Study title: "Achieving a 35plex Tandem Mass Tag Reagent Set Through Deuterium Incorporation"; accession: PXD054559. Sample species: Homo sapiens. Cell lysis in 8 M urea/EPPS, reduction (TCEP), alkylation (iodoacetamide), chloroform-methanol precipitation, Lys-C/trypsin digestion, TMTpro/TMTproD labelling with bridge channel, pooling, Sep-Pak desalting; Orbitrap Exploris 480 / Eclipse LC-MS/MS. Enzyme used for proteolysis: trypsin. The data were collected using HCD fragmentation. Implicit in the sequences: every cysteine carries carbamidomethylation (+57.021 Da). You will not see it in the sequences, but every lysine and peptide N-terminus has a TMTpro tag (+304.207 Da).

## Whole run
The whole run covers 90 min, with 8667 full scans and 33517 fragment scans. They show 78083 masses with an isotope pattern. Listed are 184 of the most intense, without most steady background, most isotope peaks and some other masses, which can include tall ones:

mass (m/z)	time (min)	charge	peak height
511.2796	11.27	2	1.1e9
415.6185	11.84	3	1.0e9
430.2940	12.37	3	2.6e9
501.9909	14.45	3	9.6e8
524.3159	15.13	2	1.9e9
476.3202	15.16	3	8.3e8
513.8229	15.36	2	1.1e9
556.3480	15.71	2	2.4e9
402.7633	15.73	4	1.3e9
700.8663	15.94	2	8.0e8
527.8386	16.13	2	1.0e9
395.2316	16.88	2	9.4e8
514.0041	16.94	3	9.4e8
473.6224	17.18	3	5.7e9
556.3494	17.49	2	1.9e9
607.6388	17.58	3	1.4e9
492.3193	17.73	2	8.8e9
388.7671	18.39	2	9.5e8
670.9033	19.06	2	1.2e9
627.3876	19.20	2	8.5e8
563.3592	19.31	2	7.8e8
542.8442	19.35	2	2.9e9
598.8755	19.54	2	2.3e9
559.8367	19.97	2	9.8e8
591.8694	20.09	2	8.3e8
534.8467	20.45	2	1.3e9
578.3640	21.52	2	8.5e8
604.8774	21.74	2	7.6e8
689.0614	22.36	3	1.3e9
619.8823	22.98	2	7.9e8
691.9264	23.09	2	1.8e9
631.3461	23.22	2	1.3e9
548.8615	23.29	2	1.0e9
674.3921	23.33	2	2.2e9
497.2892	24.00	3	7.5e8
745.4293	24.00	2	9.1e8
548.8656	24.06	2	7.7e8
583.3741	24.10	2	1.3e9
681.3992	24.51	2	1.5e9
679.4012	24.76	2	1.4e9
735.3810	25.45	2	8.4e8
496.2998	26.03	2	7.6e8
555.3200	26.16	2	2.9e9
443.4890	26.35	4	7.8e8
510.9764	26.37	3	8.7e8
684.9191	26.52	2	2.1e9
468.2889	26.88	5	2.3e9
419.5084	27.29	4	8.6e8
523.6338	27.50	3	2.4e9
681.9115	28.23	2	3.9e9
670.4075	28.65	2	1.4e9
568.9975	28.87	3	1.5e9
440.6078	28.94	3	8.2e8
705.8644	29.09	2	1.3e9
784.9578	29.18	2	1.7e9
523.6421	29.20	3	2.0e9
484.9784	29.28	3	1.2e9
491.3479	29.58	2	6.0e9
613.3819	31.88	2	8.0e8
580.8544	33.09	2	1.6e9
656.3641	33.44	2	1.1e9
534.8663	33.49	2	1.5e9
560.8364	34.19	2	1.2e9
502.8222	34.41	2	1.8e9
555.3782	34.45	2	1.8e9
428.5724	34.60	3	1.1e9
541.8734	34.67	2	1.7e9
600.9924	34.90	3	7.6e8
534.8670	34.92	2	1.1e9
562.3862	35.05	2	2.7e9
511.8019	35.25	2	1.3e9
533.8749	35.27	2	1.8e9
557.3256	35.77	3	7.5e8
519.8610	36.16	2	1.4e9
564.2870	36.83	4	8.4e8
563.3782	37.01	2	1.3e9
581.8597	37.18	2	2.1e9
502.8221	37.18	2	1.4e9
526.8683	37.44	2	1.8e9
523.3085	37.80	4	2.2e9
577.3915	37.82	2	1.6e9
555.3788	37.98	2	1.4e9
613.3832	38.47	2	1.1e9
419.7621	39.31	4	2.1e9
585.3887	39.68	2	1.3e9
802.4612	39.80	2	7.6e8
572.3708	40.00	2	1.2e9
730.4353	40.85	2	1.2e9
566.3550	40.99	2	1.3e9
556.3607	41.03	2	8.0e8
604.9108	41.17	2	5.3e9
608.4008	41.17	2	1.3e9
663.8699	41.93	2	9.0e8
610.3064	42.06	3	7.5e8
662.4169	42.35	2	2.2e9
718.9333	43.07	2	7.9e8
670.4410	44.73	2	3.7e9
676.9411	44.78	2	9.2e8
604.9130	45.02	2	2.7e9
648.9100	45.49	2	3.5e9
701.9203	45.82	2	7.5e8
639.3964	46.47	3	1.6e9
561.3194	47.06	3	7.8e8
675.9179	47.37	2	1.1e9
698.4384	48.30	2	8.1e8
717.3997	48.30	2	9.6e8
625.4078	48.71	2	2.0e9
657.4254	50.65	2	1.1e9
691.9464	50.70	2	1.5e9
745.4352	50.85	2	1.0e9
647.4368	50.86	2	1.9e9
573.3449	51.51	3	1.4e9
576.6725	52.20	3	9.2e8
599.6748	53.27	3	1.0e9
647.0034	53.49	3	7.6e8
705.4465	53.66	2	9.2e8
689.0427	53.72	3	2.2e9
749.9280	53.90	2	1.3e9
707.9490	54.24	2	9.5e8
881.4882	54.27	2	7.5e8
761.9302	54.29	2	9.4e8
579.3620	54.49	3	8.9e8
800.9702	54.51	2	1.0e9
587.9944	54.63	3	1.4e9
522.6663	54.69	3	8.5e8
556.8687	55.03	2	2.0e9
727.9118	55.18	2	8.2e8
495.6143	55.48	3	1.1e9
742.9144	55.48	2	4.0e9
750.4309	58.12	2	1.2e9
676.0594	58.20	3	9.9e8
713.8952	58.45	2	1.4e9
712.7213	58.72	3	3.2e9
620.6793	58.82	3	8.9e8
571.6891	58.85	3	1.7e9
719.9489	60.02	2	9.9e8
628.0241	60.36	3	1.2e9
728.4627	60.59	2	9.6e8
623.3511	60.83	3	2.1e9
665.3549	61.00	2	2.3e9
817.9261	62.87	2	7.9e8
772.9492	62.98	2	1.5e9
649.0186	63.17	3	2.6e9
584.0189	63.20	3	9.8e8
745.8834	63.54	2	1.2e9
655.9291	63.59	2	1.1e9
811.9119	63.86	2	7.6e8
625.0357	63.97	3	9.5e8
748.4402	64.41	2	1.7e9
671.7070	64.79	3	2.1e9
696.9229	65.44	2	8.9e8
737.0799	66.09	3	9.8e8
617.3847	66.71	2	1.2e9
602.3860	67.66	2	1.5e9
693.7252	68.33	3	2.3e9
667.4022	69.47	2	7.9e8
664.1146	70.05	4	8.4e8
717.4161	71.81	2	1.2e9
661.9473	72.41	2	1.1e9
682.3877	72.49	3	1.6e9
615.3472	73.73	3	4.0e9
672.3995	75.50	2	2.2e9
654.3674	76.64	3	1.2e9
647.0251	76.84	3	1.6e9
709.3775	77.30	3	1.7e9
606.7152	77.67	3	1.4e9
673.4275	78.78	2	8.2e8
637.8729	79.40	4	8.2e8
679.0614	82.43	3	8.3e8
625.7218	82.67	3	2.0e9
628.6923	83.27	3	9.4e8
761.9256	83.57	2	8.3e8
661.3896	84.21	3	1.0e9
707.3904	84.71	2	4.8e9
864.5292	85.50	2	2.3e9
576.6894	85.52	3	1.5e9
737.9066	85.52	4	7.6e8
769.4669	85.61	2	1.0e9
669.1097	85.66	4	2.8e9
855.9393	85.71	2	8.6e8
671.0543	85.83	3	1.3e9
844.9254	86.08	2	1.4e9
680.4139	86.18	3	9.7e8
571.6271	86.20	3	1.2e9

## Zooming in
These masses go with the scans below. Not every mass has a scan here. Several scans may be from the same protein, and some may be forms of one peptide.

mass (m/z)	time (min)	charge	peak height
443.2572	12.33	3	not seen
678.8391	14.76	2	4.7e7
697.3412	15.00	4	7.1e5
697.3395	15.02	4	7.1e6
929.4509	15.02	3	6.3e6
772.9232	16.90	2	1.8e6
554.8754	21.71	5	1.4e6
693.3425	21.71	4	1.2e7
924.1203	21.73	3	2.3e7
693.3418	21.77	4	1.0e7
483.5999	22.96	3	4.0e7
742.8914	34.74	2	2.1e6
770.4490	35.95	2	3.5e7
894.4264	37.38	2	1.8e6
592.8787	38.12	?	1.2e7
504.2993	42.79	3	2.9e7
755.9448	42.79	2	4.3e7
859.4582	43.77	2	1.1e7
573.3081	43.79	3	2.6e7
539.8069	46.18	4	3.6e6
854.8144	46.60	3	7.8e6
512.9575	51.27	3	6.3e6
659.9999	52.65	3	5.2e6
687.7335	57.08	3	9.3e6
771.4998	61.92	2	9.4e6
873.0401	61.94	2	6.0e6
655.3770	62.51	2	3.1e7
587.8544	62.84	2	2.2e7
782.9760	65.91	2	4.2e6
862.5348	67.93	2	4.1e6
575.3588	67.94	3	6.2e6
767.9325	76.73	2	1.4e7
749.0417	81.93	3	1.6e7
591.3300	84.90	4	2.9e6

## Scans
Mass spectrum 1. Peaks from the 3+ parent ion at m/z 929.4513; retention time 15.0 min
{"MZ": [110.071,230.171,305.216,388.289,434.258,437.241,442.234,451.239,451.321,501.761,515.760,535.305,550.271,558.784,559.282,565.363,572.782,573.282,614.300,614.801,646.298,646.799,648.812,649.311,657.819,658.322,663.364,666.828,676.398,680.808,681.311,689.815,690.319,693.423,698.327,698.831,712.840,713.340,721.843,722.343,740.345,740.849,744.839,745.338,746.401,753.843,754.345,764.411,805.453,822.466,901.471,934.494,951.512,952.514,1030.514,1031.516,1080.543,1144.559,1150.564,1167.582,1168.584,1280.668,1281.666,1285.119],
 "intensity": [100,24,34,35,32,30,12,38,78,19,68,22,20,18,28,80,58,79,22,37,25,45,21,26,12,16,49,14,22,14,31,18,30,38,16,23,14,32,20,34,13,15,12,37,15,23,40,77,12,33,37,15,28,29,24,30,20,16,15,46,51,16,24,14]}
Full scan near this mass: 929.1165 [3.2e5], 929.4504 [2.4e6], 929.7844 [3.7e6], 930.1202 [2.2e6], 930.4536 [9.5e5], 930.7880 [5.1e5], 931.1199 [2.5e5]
Peptide call: ETQTHENM[Oxidation]SQLSEEEQNK
Confidence: 0.99
Also possible: none
From: Kanadaptin (SLC4A1AP, Q9BWU0)
Peak labels:
y1: 451.321
y2: 565.363
y3: 693.423
y4: 822.466
y5: 951.512
y6: 1080.543
y7: 1167.582
y8: 1280.668
b1: 434.258
b2: 535.305
b3: 663.364
b4: 764.411
b5: 901.471
b5++: 451.239
b6: 1030.514
b6++: 515.760
b7: 1144.559
b7++: 572.782
b8++: 646.298
b9++: 689.815
b10++: 753.843
y3-NH3: 676.398
y7-NH3: 1150.564
b4-H2O: 746.401
b5-H2O++: 442.234
b9-H2O++: 680.808
b10-H2O++: 744.839
b10-NH3++: 745.338
imm. H: 110.071
cleaved tag: 305.216
b7++ iso1: 573.282
b9++ iso1: 690.319
b10++ iso1: 754.345
y5 iso1: 952.514
b6 iso1: 1031.516
y7 iso1: 1168.584
y8 iso1: 1281.666

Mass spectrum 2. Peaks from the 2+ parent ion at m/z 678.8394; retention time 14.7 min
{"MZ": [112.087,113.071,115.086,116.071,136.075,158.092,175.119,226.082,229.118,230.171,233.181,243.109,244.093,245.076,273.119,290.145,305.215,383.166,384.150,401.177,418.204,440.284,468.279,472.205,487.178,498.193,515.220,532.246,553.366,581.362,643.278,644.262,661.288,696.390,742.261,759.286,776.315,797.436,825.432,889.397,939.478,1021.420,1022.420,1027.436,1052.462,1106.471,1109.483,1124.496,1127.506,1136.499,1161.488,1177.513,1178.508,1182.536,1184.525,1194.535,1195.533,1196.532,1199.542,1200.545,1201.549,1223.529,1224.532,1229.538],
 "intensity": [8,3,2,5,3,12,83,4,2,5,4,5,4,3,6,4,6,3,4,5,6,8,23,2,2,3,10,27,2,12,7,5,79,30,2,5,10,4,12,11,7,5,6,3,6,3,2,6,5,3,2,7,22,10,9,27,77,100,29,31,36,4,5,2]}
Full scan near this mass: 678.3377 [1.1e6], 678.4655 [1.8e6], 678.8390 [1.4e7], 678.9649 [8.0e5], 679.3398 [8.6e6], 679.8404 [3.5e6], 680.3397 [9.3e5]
Peptide call: YIDENQDR
Confidence: 0.99
Also possible: none
From: Cytosolic non-specific dipeptidase (CNDP2, Q96KP4)
Peak labels:
y1: 175.119
y2: 290.145
y3: 418.204
y4: 532.246
y5: 661.288
y6: 776.315
y7: 889.397
b1: 468.279
b2: 581.362
b3: 696.390
b4: 825.432
b5: 939.478
y1-NH3: 158.092
y2-NH3: 273.119
y3-NH3: 401.177
y4-NH3: 515.220
y5-H2O: 643.278
y5-NH3: 644.262
y6-NH3: 759.286
a1: 440.284
a2: 553.366
a4: 797.436
internal EN-H2O: 226.082
internal ID: 229.118
internal NQ: 243.109
internal EN: 244.093
internal DE: 245.076
internal IDEN: 472.205
internal DENQ: 487.178
imm. R-NH3: 112.087
imm. Y: 136.075
cleaved tag: 305.215

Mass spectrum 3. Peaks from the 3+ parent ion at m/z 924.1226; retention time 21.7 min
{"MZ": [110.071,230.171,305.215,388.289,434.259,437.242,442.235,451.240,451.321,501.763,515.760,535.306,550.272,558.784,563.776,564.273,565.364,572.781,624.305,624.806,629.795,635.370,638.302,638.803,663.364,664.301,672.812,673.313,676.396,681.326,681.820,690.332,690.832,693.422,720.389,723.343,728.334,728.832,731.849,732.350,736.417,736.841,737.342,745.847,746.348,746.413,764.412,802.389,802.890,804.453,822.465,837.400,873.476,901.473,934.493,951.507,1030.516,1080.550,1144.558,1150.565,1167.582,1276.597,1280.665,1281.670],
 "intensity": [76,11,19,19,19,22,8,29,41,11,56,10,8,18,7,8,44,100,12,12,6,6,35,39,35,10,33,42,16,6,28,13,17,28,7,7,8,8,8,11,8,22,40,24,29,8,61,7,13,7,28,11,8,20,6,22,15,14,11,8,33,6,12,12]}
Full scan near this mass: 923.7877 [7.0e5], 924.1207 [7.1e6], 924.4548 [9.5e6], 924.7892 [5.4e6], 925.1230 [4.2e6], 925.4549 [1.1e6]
Against scan 1, the neutral mass is about 15.99 Da lighter. Recurring here: scan 1's y1, y2, y3, y4, y5, y6, y7 and y8. Moved by the same mass, divided by the ion's charge: scan 1's b8++ to 638.302, b9++ to 681.820, b10++ to 745.847.
Peptide call: ETQTHENMSQLSEEEQNK
Confidence: 0.99
Also possible: none
From: Kanadaptin (SLC4A1AP, Q9BWU0)
Peak labels:
y1: 451.321
y2: 565.364
y3: 693.422
y4: 822.465
y5: 951.507
y6: 1080.550
y7: 1167.582
y8: 1280.665
b1: 434.259
b2: 535.306
b3: 663.364
b4: 764.412
b5: 901.473
b5++: 451.240
b6: 1030.516
b6++: 515.760
b7: 1144.558
b7++: 572.781
b8++: 638.302
b9++: 681.820
b10++: 745.847
b11++: 802.389
y3-NH3: 676.396
y4-H2O: 804.453
y7-NH3: 1150.565
b5-H2O++: 442.235
b7-H2O++: 563.776
b7-NH3++: 564.273
b8-NH3++: 629.795
b9-H2O++: 672.812
b10-H2O++: 736.841
b10-NH3++: 737.342
b12-NH3++: 837.400
a3: 635.370
a4: 736.417
a5: 873.476
imm. H: 110.071
cleaved tag: 305.215
b8++ iso1: 638.803
b9-H2O++ iso1: 673.313
b10++ iso1: 746.348
b11++ iso1: 802.890
y8 iso1: 1281.670

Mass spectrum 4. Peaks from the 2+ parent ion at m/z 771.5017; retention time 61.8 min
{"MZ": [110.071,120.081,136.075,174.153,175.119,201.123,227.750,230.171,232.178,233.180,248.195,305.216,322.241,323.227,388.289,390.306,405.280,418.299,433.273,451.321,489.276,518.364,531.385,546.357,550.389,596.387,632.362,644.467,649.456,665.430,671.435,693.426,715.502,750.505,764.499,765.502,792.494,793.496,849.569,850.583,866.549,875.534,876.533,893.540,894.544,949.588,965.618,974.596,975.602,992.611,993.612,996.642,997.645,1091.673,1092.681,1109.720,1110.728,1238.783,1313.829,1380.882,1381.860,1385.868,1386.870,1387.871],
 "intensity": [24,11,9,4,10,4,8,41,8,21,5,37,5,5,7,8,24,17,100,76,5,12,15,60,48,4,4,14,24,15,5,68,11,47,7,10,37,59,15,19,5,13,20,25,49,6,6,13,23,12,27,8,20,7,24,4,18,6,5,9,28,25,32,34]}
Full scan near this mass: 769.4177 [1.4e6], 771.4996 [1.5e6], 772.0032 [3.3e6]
Peptide call: QLFVTVVK
Confidence: 0.99
Also possible: none
From: Ankyrin repeat domain-containing protein 17 (ANKRD17, O75179)
Peak labels:
y1: 451.321
y2: 550.389
y3: 649.456
y4: 750.505
y5: 849.569
y6: 996.642
y7: 1109.720
b1: 433.273
b2: 546.357
b3: 693.426
b4: 792.494
b5: 893.540
b6: 992.611
b7: 1091.673
b5-H2O: 875.534
b6-H2O: 974.596
a1: 405.280
a2: 518.364
a3: 665.430
a4: 764.499
internal VT: 201.123
imm. F: 120.081
cleaved tag: 305.216

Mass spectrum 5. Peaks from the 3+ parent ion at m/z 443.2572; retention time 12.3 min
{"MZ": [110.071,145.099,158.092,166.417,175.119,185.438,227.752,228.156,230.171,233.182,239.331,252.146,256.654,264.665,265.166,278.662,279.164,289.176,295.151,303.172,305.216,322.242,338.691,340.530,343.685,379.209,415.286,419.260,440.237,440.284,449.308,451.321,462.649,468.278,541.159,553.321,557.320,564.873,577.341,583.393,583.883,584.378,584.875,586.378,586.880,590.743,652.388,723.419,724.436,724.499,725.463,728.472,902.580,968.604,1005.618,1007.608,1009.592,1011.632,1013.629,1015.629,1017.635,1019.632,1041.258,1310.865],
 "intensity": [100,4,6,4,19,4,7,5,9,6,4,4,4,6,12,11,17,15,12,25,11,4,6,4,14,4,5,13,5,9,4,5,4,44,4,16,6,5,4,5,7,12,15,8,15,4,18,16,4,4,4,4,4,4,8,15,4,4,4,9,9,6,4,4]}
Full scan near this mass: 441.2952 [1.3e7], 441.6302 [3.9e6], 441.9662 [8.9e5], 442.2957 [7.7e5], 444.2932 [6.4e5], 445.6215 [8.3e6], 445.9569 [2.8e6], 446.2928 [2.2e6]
Peptide call: YHAVLQHR
Confidence: 0.99
Also possible: none
From: Kanadaptin (SLC4A1AP, Q9BWU0)
Peak labels:
y1: 175.119
y3: 440.237
y4: 553.321
y5: 652.388
y6: 723.419
b1: 468.278
b2++: 303.172
b3++: 338.691
y1-NH3: 158.092
y2-NH3: 295.151
a1: 440.284
a2: 577.341
internal LQH: 379.209
imm. H: 110.071
cleaved tag: 305.216

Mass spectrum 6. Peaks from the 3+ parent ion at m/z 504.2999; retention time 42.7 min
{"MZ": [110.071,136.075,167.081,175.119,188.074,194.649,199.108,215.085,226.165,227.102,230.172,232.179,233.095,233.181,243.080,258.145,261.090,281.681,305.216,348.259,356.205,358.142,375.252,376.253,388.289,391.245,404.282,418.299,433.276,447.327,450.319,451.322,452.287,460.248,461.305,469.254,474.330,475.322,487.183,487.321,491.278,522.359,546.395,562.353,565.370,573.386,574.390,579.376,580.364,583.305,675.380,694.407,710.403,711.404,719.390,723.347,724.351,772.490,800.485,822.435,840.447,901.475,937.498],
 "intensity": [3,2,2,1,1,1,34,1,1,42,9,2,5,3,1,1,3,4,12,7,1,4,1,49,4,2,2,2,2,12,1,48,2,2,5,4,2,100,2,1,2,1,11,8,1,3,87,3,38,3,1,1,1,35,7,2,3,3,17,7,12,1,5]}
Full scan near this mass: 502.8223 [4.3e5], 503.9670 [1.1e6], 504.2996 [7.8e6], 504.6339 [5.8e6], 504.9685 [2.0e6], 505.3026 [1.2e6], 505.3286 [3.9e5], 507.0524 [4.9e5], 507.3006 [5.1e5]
Peptide call: AVVPEMEK
Confidence: 0.99
Also possible: none
From: Dehydrogenase/reductase SDR family member 4-like 2 (DHRS4L2, Q6PKH6) (or a close relative)
Peak labels:
y1: 451.322
y1++: 226.165
y2: 580.364
y3: 711.404
y3++: 356.205
y4: 840.447
y5: 937.498
y5++: 469.254
b1: 376.253
b2: 475.322
b3: 574.390
b5: 800.485
y2-H2O: 562.353
y2-H2O++: 281.681
y4-H2O: 822.435
y5-H2O++: 460.248
a1: 348.259
a2: 447.327
a3: 546.395
a5: 772.490
internal PE-CO: 199.108
internal PE: 227.102
internal EM-CO: 233.095
internal EM-H2O: 243.080
internal EM: 261.090
internal PEM: 358.142
internal PEME: 487.183
cleaved tag: 305.216

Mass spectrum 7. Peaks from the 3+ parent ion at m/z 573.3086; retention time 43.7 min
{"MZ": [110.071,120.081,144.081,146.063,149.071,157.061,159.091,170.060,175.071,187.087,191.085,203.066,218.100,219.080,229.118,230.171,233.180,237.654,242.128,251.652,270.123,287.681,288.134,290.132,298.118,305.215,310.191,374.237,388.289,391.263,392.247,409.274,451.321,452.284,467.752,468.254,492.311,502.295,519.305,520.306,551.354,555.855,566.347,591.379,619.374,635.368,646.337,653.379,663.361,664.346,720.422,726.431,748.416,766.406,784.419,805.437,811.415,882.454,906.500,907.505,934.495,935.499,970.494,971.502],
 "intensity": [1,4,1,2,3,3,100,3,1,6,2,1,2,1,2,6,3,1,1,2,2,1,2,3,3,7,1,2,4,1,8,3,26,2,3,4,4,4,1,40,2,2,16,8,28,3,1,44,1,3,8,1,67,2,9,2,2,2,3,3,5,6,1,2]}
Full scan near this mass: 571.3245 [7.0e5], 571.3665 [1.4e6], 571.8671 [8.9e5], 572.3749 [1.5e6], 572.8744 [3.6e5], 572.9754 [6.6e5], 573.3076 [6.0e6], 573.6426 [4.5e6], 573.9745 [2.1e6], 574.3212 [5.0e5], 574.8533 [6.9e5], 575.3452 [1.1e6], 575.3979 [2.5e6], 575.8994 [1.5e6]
Peptide call: SQVEWMSDK
Confidence: 0.99
Also possible: none
From: Cleavage and polyadenylation specificity factor subunit 2 (CPSF2, Q9P2I0)
Peak labels:
y1: 451.321
y2: 566.347
y3: 653.379
y4: 784.419
y5: 970.494
b1: 392.247
b2: 520.306
b3: 619.374
b4: 748.416
b5: 934.495
y3-H2O: 635.368
y4-H2O: 766.406
b2-H2O: 502.295
a2: 492.311
a3: 591.379
a4: 720.422
a5: 906.500
internal SD-CO: 175.071
internal MS-CO: 191.085
internal SD: 203.066
internal MS: 219.080
internal VE: 229.118
imm. W: 159.091
cleaved tag: 305.215
a5 iso1: 907.505
y5 iso1: 971.502

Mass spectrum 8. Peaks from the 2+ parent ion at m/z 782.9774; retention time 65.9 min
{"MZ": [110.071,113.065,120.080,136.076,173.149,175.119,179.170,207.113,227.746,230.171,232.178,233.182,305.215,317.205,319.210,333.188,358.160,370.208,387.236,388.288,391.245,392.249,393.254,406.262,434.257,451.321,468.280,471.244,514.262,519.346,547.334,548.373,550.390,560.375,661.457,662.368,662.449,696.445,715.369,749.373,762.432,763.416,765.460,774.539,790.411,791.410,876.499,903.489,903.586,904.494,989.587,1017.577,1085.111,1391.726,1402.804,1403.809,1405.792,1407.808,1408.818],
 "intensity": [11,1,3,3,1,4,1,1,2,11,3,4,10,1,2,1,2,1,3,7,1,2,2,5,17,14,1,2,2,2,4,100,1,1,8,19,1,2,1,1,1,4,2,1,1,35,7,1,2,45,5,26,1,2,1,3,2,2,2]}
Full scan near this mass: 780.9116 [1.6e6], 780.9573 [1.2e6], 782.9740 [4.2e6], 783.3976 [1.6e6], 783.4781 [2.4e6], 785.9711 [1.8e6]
Peptide call: EIDELIPK
Confidence: 0.99
Also possible: none
From: Ankyrin repeat domain-containing protein 17 (ANKRD17, O75179)
Peak labels:
y1: 451.321
y2: 548.373
y3: 661.457
y4: 774.539
y5: 903.586
b1: 434.257
b3: 662.368
b4: 791.410
b5: 904.494
b6: 1017.577
a1: 406.262
a2: 519.346
a4: 763.416
a5: 876.499
a6: 989.587
internal IDE: 358.160
internal IDEL: 471.244
cleaved tag: 305.215

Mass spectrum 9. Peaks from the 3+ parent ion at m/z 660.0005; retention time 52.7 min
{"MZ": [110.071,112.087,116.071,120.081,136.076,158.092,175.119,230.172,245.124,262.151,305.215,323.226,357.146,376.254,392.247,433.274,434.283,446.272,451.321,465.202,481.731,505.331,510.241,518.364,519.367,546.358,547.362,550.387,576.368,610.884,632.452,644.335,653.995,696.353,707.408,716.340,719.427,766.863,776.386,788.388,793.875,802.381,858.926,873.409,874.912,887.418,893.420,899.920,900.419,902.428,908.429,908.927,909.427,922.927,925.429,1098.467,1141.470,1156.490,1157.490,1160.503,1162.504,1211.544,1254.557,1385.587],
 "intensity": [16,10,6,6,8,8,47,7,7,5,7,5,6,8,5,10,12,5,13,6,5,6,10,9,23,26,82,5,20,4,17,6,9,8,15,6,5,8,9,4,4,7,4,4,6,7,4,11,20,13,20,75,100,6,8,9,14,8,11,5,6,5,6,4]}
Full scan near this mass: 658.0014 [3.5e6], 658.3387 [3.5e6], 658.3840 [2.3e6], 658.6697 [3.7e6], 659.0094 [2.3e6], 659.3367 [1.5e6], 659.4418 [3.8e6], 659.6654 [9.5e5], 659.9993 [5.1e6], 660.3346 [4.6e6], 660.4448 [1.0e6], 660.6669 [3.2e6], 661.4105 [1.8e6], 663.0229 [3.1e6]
Peptide call: SLAMLGSSEDNTALSR + a sodium ion in place of a proton (+21.982 Da) (site open)
Confidence: 0.90
Also possible: none
From: Sorting nexin-1 (SNX1, Q13596)
Peak labels:
y1: 175.119
y2: 262.151
y4: 446.272
y7: 776.386
y15++: 793.875
b1: 392.247
b2: 505.331
b3: 576.368
b4: 707.408
y1-NH3: 158.092
y2-NH3: 245.124
y6-NH3: 644.335
y11-NH3: 1141.470
y12-NH3: 1254.557
y13-NH3: 1385.587
p-H2O+++: 653.995
imm. R-NH3: 112.087
cleaved tag: 305.215

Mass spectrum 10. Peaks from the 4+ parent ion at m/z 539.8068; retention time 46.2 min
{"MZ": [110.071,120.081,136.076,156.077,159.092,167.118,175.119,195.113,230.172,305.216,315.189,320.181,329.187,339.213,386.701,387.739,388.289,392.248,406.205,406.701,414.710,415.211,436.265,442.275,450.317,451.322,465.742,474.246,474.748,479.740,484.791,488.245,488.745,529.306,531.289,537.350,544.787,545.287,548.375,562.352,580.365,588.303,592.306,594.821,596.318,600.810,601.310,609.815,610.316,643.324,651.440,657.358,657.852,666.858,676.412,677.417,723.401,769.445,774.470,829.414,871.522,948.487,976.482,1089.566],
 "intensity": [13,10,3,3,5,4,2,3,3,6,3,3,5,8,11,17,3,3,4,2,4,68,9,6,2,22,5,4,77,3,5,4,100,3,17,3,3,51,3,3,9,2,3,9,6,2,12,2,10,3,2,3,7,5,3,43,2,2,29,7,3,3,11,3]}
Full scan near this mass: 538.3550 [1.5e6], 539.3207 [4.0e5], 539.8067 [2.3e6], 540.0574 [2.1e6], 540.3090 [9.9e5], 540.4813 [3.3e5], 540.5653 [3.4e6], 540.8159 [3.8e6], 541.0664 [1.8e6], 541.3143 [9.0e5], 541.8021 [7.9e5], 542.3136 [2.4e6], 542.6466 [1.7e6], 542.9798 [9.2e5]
Peptide call: HSQN[Deamidated]GFIVPPPPEK
Confidence: 0.99
Also possible: none
From: Sorting nexin-1 (SNX1, Q13596)
Peak labels:
y1: 451.322
y2: 580.365
y3: 677.417
y3++: 339.213
y4: 774.470
y4++: 387.739
y5: 871.522
y5++: 436.265
y6++: 484.791
b1: 442.275
b2: 529.306
b3++: 329.187
b4++: 386.701
b5: 829.414
b5++: 415.211
b6: 976.482
b6++: 488.745
b7: 1089.566
b7++: 545.287
b8++: 594.821
y2-H2O: 562.352
b3-H2O++: 320.181
b5-H2O++: 406.205
b5-NH3++: 406.701
b6-H2O++: 479.740
a6: 948.487
internal PP-CO: 167.118
internal PP: 195.113
imm. H: 110.071
imm. F: 120.081
cleaved tag: 305.216

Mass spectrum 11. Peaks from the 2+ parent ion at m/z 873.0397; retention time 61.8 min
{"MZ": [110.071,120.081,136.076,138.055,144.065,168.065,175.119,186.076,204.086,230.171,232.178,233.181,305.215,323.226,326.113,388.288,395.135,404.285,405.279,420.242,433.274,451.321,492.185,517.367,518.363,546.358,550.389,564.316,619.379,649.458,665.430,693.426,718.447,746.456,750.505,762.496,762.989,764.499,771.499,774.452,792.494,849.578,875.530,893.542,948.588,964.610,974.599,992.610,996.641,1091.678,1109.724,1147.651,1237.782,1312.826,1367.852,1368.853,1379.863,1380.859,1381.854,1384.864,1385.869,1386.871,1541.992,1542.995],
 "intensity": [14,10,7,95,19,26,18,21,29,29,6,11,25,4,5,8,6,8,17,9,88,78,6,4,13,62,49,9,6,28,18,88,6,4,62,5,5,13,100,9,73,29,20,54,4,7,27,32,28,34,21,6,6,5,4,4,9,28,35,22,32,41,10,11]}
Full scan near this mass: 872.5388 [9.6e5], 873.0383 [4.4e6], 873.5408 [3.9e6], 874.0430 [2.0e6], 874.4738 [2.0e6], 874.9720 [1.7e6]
Peptide call: QLFVT[Glycan:O-HexNAc1]VVK
Confidence: 0.90
Also possible: none
From: Ankyrin repeat domain-containing protein 17 (ANKRD17, O75179)
Peak labels:
y1: 451.321
y2: 550.389
y3: 649.458
y4: 750.505
y5: 849.578
y6: 996.641
y7: 1109.724
b1: 433.274
b2: 546.358
b3: 693.426
b4: 792.494
b5: 893.542
b6: 992.610
b7: 1091.678
b5-H2O: 875.530
b6-H2O: 974.599
a1: 405.279
a2: 518.363
a3: 665.430
a4: 764.499
a6: 964.610
ox HexNAc fragment: 138.055
ox HexNAc fragment: 144.065
ox HexNAc-2H2O: 168.065
ox HexNAc-H2O: 186.076
ox HexNAc: 204.086
Y0++: 771.499
Y0: 1541.992
imm. F: 120.081
cleaved tag: 305.215
Y0 iso1: 1542.995

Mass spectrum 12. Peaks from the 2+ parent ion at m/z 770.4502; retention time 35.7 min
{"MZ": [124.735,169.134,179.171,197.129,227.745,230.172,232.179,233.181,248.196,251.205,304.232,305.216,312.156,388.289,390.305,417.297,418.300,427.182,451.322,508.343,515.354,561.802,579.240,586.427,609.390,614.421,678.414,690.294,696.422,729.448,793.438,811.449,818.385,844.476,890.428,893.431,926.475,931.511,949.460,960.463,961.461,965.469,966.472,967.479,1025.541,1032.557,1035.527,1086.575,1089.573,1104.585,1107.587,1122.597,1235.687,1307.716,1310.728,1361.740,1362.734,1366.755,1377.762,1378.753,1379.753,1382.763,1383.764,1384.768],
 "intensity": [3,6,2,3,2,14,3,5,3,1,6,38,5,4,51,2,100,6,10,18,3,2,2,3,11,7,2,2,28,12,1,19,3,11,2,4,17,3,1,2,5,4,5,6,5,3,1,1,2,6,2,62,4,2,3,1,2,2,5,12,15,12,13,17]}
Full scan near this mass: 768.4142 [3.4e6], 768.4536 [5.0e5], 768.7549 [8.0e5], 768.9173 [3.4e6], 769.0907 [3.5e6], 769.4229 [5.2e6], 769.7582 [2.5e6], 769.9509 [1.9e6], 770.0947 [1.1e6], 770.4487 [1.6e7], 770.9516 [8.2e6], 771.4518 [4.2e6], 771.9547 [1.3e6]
Peptide call: LPVDDSTGK
Confidence: 0.99
Also possible: none
From: Kanadaptin (SLC4A1AP, Q9BWU0)
Peak labels:
y1: 451.322
y2: 508.343
y3: 609.390
y4: 696.422
y5: 811.449
y6: 926.475
y7: 1025.541
y8: 1122.597
y8++: 561.802
b1: 418.300
b2: 515.354
b3: 614.421
b4: 729.448
b5: 844.476
b6: 931.511
b7: 1032.557
b8: 1089.573
y4-H2O: 678.414
y5-H2O: 793.438
y8-H2O: 1104.585
a1: 390.305
a3: 586.427
internal PV-CO: 169.134
internal PV: 197.129
internal PVD: 312.156
internal PVDD: 427.182
cleaved tag: 305.216

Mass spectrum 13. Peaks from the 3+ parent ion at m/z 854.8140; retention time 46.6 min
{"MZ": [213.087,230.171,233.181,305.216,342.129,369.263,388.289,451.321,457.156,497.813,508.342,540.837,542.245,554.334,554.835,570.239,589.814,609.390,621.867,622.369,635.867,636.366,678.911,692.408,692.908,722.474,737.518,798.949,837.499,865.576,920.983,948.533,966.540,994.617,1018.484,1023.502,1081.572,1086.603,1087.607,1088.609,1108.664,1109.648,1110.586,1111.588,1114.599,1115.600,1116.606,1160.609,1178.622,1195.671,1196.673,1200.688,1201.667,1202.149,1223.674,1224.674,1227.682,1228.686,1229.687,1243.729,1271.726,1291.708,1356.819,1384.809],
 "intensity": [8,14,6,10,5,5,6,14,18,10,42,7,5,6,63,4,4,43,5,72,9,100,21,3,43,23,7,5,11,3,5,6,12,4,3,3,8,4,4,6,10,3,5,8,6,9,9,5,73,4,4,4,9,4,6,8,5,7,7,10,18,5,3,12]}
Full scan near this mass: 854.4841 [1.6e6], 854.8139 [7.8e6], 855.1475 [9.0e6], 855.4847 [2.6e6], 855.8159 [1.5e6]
Peptide call: KQENYIPDEDLTGK
Confidence: 0.99
Also possible: none
From: Zinc finger FYVE domain-containing protein 9 (ZFYVE9, O95405)
Peak labels:
y1: 451.321
y2: 508.342
y3: 609.390
y4: 722.474
y5: 837.499
y6: 966.540
y7: 1081.572
y8: 1178.622
y8++: 589.814
y9: 1291.708
b1: 737.518
b1++: 369.263
b2: 865.576
b3: 994.617
b3++: 497.813
b4: 1108.664
b4++: 554.835
b5: 1271.726
b5++: 636.366
b6: 1384.809
b6++: 692.908
b8++: 798.949
b10++: 920.983
y6-H2O: 948.533
y8-H2O: 1160.609
a5: 1243.729
a6: 1356.819
internal PD: 213.087
internal PDE: 342.129
internal PDED: 457.156
internal PDEDL: 570.239
cleaved tag: 305.216

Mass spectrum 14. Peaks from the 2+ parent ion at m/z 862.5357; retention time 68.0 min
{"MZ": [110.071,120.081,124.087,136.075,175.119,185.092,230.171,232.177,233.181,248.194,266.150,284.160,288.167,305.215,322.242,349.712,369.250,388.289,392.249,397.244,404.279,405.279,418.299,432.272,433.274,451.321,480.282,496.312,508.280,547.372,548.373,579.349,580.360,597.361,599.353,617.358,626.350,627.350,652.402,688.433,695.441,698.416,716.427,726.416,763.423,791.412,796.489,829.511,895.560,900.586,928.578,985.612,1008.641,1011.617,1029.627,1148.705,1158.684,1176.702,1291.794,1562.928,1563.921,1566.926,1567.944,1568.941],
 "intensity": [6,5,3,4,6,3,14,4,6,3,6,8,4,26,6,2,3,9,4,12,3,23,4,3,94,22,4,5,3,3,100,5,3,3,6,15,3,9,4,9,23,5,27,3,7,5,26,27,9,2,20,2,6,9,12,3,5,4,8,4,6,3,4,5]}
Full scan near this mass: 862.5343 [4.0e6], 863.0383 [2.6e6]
Peptide call: QPSVLVTFPK
Confidence: 0.99
Also possible: none
From: Ankyrin repeat domain-containing protein 17 (ANKRD17, O75179)
Peak labels:
y1: 451.321
y2: 548.373
y3: 695.441
y4: 796.489
y5: 895.560
y6: 1008.641
y9: 1291.794
b1: 433.274
b3: 617.358
b4: 716.427
b5: 829.511
b6: 928.578
b7: 1029.627
b8: 1176.702
y6-NH3++: 496.312
b3-H2O: 599.353
b4-H2O: 698.416
b7-H2O: 1011.617
b8-H2O: 1158.684
a1: 405.279
a4: 688.433
a6: 900.586
a8: 1148.705
internal PS: 185.092
internal PSV-H2O: 266.150
internal PSV: 284.160
internal PSVL: 397.244
internal PSVLVT: 597.361
imm. F: 120.081
cleaved tag: 305.215

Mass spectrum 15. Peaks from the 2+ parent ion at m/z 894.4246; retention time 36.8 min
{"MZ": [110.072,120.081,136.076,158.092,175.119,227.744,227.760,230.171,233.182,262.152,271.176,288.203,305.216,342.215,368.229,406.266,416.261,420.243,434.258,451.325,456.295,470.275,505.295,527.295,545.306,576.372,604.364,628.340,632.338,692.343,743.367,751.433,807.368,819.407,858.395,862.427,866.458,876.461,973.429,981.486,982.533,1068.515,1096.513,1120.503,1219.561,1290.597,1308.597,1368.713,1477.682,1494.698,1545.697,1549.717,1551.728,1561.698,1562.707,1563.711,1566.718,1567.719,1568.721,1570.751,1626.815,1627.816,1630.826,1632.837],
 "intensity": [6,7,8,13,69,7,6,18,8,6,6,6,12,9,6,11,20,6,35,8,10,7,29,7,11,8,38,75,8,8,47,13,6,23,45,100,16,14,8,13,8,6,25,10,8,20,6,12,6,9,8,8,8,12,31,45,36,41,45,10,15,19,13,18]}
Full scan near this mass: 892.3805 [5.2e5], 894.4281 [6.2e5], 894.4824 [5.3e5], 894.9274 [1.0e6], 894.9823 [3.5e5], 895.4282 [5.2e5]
Peptide call: EAVFDDDM[Oxidation]EQLR
Confidence: 0.99
Also possible: none
From: CLIP-associating protein 1 (CLASP1, Q7Z460)
Peak labels:
y1: 175.119
y2: 288.203
y3: 416.261
y4: 545.306
y5: 692.343
y6: 807.368
b1: 434.258
b2: 505.295
b3: 604.364
b4: 751.433
b5: 866.458
b6: 981.486
b7: 1096.513
y1-NH3: 158.092
y2-NH3: 271.176
y4-H2O: 527.295
y5-CH4SO: 628.340
y6-CH4SO: 743.367
y7-CH4SO: 858.395
y8-CH4SO: 973.429
y10-CH4SO: 1219.561
y11-CH4SO: 1290.597
b9-CH4SO: 1308.597
a1: 406.266
a3: 576.372
a7: 1068.515
p-CH4SO++: 862.427
imm. F: 120.081
cleaved tag: 305.216

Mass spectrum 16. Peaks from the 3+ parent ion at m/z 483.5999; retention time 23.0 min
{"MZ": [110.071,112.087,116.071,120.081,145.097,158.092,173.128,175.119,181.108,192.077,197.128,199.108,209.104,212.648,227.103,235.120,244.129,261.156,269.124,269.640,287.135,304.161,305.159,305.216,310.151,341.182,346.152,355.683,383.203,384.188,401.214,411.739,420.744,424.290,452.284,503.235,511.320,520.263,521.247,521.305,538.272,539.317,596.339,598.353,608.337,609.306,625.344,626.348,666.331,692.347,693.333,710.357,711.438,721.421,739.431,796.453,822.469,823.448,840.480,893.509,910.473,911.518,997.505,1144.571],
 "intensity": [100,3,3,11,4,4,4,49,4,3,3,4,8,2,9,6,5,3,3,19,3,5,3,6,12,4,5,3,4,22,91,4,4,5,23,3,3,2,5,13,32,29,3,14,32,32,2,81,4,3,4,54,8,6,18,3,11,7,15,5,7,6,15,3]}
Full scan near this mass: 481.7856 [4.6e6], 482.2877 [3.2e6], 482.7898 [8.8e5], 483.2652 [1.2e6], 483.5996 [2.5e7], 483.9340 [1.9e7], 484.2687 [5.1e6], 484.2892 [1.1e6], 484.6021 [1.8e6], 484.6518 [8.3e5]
Peptide call: FSSITAHPER
Confidence: 0.99
Also possible: none
From: General transcription factor 3C polypeptide 2 (GTF3C2, Q8WUA4)
Peak labels:
y1: 175.119
y2: 304.161
y3: 401.214
y4: 538.272
y4++: 269.640
y5: 609.306
y5++: 305.159
y6: 710.357
y6++: 355.683
y7: 823.448
y8: 910.473
y9: 997.505
b1: 452.284
b2: 539.317
b3: 626.348
b4: 739.431
b5: 840.480
b6: 911.518
y1-NH3: 158.092
y2-NH3: 287.135
y3-H2O: 383.203
y3-NH3: 384.188
y4-H2O: 520.263
y4-NH3: 521.247
y6-H2O: 692.347
y6-NH3: 693.333
b2-H2O: 521.305
b3-H2O: 608.337
b4-H2O: 721.421
b5-H2O: 822.469
b6-H2O: 893.509
a1: 424.290
a2: 511.320
a3: 598.353
a4: 711.438
internal AH-CO: 181.108
internal PE-CO: 199.108
internal AH: 209.104
internal PE: 227.103
internal HP: 235.120
internal TAH: 310.151
imm. H: 110.071
imm. R-NH3: 112.087
imm. F: 120.081
cleaved tag: 305.216

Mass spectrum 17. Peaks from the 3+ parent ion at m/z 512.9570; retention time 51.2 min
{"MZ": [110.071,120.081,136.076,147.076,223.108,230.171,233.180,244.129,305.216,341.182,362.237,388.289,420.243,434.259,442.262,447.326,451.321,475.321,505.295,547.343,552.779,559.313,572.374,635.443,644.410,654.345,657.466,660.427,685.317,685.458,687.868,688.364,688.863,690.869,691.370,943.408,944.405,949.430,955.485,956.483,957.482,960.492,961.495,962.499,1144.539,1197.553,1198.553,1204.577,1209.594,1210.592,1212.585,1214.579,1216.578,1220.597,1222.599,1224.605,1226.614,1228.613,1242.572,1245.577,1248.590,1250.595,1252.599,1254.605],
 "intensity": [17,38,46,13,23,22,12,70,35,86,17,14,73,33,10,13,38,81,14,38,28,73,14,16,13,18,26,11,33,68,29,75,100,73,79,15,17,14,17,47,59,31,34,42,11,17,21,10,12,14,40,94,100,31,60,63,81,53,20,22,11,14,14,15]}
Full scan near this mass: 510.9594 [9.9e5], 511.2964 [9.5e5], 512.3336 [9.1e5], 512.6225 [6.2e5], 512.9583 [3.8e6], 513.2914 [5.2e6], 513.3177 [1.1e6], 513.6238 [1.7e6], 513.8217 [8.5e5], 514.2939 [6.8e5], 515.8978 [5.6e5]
Peptide call: DFSPEALK with a sodium ion in place of a proton (+21.982 Da); the site is not settled
Confidence: 0.25
Also possible: anything else [0.75]
From: Eukaryotic translation initiation factor 3 subunit H (EIF3H, O15372), if the peptide is right
Peak labels:
y1: 451.321
y3: 635.443
y5++: 442.262
y7++: 559.313
b1: 420.243
b3: 654.345
imm. F: 120.081
cleaved tag: 305.216

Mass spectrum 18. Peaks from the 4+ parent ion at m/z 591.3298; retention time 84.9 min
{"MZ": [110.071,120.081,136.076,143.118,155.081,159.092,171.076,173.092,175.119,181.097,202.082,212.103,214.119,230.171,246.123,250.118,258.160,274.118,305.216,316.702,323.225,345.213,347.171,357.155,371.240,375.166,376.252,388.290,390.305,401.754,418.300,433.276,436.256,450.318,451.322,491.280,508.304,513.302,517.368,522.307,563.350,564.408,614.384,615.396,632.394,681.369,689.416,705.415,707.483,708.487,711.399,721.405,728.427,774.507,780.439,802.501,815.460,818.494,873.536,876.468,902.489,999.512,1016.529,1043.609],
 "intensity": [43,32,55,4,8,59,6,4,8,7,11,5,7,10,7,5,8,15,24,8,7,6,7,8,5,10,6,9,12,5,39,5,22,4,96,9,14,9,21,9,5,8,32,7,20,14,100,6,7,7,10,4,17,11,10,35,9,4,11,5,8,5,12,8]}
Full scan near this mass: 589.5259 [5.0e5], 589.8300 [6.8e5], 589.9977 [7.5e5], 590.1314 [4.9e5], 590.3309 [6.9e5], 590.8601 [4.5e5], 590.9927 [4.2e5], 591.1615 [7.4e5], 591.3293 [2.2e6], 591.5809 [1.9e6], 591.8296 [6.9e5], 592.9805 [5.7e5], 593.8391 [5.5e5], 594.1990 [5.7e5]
Peptide call: LVDGLATSWVNSSNYK
Confidence: 0.99
Also possible: none
From: CLIP-associating protein 1 (CLASP1, Q7Z460)
Peak labels:
y1: 451.322
y2: 614.384
y3: 728.427
y4: 815.460
y5: 902.489
y6: 1016.529
b1: 418.300
b2: 517.368
b3: 632.394
b4: 689.416
b5: 802.501
b6: 873.536
y3-NH3: 711.399
y6-NH3: 999.512
b8-H2O: 1043.609
a1: 390.305
a5: 774.507
internal AT-H2O: 155.081
internal AT: 173.092
internal NS: 202.082
internal VN: 214.119
internal SW-CO: 246.123
internal SW: 274.118
internal TSW-H2O: 357.155
internal TSW: 375.166
imm. Y: 136.076
imm. W: 159.092
cleaved tag: 305.216

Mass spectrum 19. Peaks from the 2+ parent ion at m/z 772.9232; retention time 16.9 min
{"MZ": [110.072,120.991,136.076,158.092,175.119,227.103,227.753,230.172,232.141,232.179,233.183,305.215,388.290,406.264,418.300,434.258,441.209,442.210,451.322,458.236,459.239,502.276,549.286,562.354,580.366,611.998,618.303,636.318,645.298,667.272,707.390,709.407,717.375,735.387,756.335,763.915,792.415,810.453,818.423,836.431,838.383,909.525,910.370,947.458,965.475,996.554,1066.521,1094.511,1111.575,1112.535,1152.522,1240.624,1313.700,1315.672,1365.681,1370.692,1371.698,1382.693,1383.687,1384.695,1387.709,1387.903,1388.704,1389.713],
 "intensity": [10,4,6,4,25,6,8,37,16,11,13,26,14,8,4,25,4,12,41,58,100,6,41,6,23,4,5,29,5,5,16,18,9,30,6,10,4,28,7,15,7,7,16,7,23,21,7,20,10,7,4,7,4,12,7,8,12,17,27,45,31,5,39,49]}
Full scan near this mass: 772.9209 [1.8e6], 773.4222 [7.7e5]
Peptide call: EDSVTEEK
Confidence: 0.99
Also possible: none
From: Zinc finger FYVE domain-containing protein 9 (ZFYVE9, O95405)
Peak labels:
y1: 451.322
y2: 580.366
y3: 709.407
y4: 810.453
y5: 909.525
y6: 996.554
y7: 1111.575
b1: 434.258
b2: 549.286
b3: 636.318
b4: 735.387
b5: 836.431
b6: 965.475
b7: 1094.511
y2-H2O: 562.354
b3-H2O: 618.303
b4-H2O: 717.375
b5-H2O: 818.423
b6-H2O: 947.458
a1: 406.264
a4: 707.390
a7: 1066.521
p-H2O++: 763.915
cleaved tag: 305.215

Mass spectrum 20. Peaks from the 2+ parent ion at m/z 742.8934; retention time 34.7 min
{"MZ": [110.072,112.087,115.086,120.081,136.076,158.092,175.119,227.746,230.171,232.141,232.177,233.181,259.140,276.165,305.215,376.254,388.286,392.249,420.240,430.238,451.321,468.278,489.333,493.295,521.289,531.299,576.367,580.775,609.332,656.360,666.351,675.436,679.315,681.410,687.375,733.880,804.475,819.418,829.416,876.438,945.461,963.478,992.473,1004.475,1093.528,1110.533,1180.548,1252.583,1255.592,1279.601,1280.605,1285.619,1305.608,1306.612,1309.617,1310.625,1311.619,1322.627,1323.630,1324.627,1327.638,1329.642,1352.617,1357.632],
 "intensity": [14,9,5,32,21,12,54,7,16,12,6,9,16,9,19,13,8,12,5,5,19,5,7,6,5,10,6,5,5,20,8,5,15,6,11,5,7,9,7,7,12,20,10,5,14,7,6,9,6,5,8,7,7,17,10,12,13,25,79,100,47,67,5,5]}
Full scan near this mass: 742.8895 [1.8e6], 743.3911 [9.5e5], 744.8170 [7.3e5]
Peptide call: STYYGSFVTR
Confidence: 0.99
Also possible: none
From: Eukaryotic translation initiation factor 3 subunit H (EIF3H, O15372)
Peak labels:
y1: 175.119
y2: 276.165
y5: 609.332
y6: 666.351
y7: 829.416
y8: 992.473
y9: 1093.528
b1: 392.249
b2: 493.295
b3: 656.360
b4: 819.418
b5: 876.438
b6: 963.478
b7: 1110.533
y1-NH3: 158.092
y2-NH3: 259.140
b6-H2O: 945.461
p-H2O++: 733.880
imm. R-NH3: 112.087
imm. F: 120.081
imm. Y: 136.076
cleaved tag: 305.215

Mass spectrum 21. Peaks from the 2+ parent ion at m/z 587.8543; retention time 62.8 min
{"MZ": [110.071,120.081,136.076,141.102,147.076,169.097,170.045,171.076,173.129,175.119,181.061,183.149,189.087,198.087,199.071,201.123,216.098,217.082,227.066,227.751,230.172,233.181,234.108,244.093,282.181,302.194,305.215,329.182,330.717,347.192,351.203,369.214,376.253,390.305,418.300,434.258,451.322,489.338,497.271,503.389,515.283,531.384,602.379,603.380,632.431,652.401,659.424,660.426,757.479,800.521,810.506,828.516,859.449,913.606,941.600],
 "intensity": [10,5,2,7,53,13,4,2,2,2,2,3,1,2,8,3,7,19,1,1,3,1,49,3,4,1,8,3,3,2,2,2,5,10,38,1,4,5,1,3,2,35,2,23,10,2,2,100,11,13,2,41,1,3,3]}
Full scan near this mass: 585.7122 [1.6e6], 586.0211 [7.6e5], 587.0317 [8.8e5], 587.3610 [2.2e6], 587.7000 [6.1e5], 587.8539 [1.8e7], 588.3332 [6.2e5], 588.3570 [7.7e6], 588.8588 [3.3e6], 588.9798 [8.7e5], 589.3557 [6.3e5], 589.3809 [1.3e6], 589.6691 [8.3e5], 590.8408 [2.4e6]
Peptide call: LLEPALSQ
Confidence: 0.99
Also possible: none
From: Folylpolyglutamate synthase, mitochondrial (FPGS, Q05932)
Peak labels:
y1: 147.076
y2: 234.108
y3: 347.192
y5: 515.283
b1: 418.300
b2: 531.384
b3: 660.426
b4: 757.479
b5: 828.516
b6: 941.600
y2-H2O: 216.098
y2-NH3: 217.082
y3-H2O: 329.182
y5-H2O: 497.271
b5-H2O: 810.506
a1: 390.305
a2: 503.389
a3: 632.431
a5: 800.521
a6: 913.606
internal PA-CO: 141.102
internal PA: 169.097
internal LS-CO: 173.129
internal LS: 201.123
internal PAL: 282.181
internal PALS: 369.214
cleaved tag: 305.215

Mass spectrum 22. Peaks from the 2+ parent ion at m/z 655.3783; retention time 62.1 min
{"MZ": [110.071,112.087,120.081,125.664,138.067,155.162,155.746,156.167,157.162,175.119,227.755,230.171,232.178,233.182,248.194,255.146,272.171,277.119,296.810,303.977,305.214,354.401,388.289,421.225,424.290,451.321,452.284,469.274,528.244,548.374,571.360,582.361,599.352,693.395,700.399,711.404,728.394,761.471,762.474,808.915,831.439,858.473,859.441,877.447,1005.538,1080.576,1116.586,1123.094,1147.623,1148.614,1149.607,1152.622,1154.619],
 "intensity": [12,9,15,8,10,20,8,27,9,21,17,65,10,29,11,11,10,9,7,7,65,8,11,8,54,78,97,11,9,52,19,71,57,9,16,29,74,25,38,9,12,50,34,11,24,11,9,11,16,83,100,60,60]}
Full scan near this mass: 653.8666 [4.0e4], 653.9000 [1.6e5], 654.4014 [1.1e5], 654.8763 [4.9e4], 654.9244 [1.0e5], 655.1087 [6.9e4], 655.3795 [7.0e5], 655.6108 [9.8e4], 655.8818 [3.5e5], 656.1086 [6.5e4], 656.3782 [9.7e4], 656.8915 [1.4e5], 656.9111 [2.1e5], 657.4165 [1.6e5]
Peptide call: no reliable match

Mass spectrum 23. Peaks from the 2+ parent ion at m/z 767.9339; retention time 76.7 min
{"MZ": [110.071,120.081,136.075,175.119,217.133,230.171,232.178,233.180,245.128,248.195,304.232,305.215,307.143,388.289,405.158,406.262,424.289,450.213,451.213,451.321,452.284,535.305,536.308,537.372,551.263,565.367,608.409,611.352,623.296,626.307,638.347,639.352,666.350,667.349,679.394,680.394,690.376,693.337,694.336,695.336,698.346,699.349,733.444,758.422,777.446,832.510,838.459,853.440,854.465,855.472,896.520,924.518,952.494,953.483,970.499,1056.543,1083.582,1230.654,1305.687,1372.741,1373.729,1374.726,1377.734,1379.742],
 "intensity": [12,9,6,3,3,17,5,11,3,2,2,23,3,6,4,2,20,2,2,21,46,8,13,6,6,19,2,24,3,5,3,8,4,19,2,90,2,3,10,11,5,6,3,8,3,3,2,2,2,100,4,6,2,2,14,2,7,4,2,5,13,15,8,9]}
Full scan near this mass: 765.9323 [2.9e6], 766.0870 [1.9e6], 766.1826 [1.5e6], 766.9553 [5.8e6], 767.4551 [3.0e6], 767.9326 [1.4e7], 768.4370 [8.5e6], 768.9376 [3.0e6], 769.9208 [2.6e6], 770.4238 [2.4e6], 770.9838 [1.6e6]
Peptide call: FIDPFCK
Confidence: 0.99
Also possible: none
From: Ribosomal RNA processing protein 1 homolog B (RRP1B, Q14684)
Peak labels:
y1: 451.321
y2: 611.352
y3: 758.422
y4: 855.472
y5: 970.499
y6: 1083.582
b1: 452.284
b2: 565.367
b3: 680.394
b4: 777.446
b5: 924.518
y5-H2O: 952.494
a1: 424.289
a2: 537.372
a5: 896.520
internal PF-CO: 217.133
internal PF: 245.128
internal PFC: 405.158
imm. F: 120.081
cleaved tag: 305.215

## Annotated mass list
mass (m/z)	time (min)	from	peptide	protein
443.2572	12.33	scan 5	YHAVLQHR	SLC4A1AP
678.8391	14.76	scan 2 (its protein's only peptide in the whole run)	YIDENQDR	CNDP2 (rests on one peptide)
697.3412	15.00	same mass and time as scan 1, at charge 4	ETQTHENM[Oxidation]SQLSEEEQNK	SLC4A1AP
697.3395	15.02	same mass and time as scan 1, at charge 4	ETQTHENM[Oxidation]SQLSEEEQNK	SLC4A1AP
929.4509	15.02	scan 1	ETQTHENM[Oxidation]SQLSEEEQNK	SLC4A1AP
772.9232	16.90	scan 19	EDSVTEEK	ZFYVE9
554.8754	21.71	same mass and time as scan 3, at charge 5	ETQTHENMSQLSEEEQNK	SLC4A1AP
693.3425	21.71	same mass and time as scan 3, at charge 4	ETQTHENMSQLSEEEQNK	SLC4A1AP
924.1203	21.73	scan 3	ETQTHENMSQLSEEEQNK	SLC4A1AP
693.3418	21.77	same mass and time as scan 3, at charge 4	ETQTHENMSQLSEEEQNK	SLC4A1AP
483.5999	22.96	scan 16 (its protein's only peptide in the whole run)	FSSITAHPER	GTF3C2 (rests on one peptide)
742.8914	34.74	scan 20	STYYGSFVTR	EIF3H
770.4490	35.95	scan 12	LPVDDSTGK	SLC4A1AP
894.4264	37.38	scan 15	EAVFDDDM[Oxidation]EQLR	CLASP1
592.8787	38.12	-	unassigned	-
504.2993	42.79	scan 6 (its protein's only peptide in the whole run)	AVVPEMEK	DHRS4L2 (or a close relative) (rests on one peptide)
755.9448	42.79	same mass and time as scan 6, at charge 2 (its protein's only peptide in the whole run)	AVVPEMEK	DHRS4L2 (or a close relative) (rests on one peptide)
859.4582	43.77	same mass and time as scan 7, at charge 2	SQVEWMSDK	CPSF2
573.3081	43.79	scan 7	SQVEWMSDK	CPSF2
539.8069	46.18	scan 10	HSQN[Deamidated]GFIVPPPPEK	SNX1
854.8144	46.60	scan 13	KQENYIPDEDLTGK	ZFYVE9
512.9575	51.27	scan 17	DFSPEALK with a sodium ion in place of a proton (+21.982 Da); the site is not settled (only a guess)	EIF3H, if the peptide is right
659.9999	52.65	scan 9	SLAMLGSSEDNTALSR with a sodium ion in place of a proton (+21.982 Da) (unlocalised)	SNX1
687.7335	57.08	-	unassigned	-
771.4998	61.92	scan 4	QLFVTVVK	ANKRD17
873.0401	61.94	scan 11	QLFVT[Glycan:O-HexNAc1]VVK	ANKRD17
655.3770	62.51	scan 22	unassigned	-
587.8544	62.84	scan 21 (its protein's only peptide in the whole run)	LLEPALSQ	FPGS (rests on one peptide)
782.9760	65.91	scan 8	EIDELIPK	ANKRD17
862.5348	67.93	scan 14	QPSVLVTFPK	ANKRD17
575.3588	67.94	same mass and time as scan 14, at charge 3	QPSVLVTFPK	ANKRD17
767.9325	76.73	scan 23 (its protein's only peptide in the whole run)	FIDPFCK	RRP1B (rests on one peptide)
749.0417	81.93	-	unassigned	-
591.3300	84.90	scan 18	LVDGLATSWVNSSNYK	CLASP1

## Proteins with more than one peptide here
- Scans 1, 3, 5 and 12: 3 peptides of Kanadaptin (SLC4A1AP, Q9BWU0). These scans cover residues 155-162, 349-357 and 647-664 of its 742 residues.
- Scans 4, 8, 11 and 14: 3 peptides of Ankyrin repeat domain-containing protein 17 (ANKRD17, O75179). These scans cover residues 1652-1661, 1799-1806 and 1997-2004 of its 2603 residues.
- Scans 9 and 10: 2 peptides of Sorting nexin-1 (SNX1, Q13596). These scans cover residues 201-214 and 350-365 of its 522 residues.
- Scans 13 and 19: 2 peptides of Zinc finger FYVE domain-containing protein 9 (ZFYVE9, O95405). These scans cover residues 283-296 and 499-506 of its 1425 residues.
- Scans 15 and 18: 2 peptides of CLIP-associating protein 1 (CLASP1, Q7Z460). These scans cover residues 50-65 and 1283-1294 of its 1538 residues.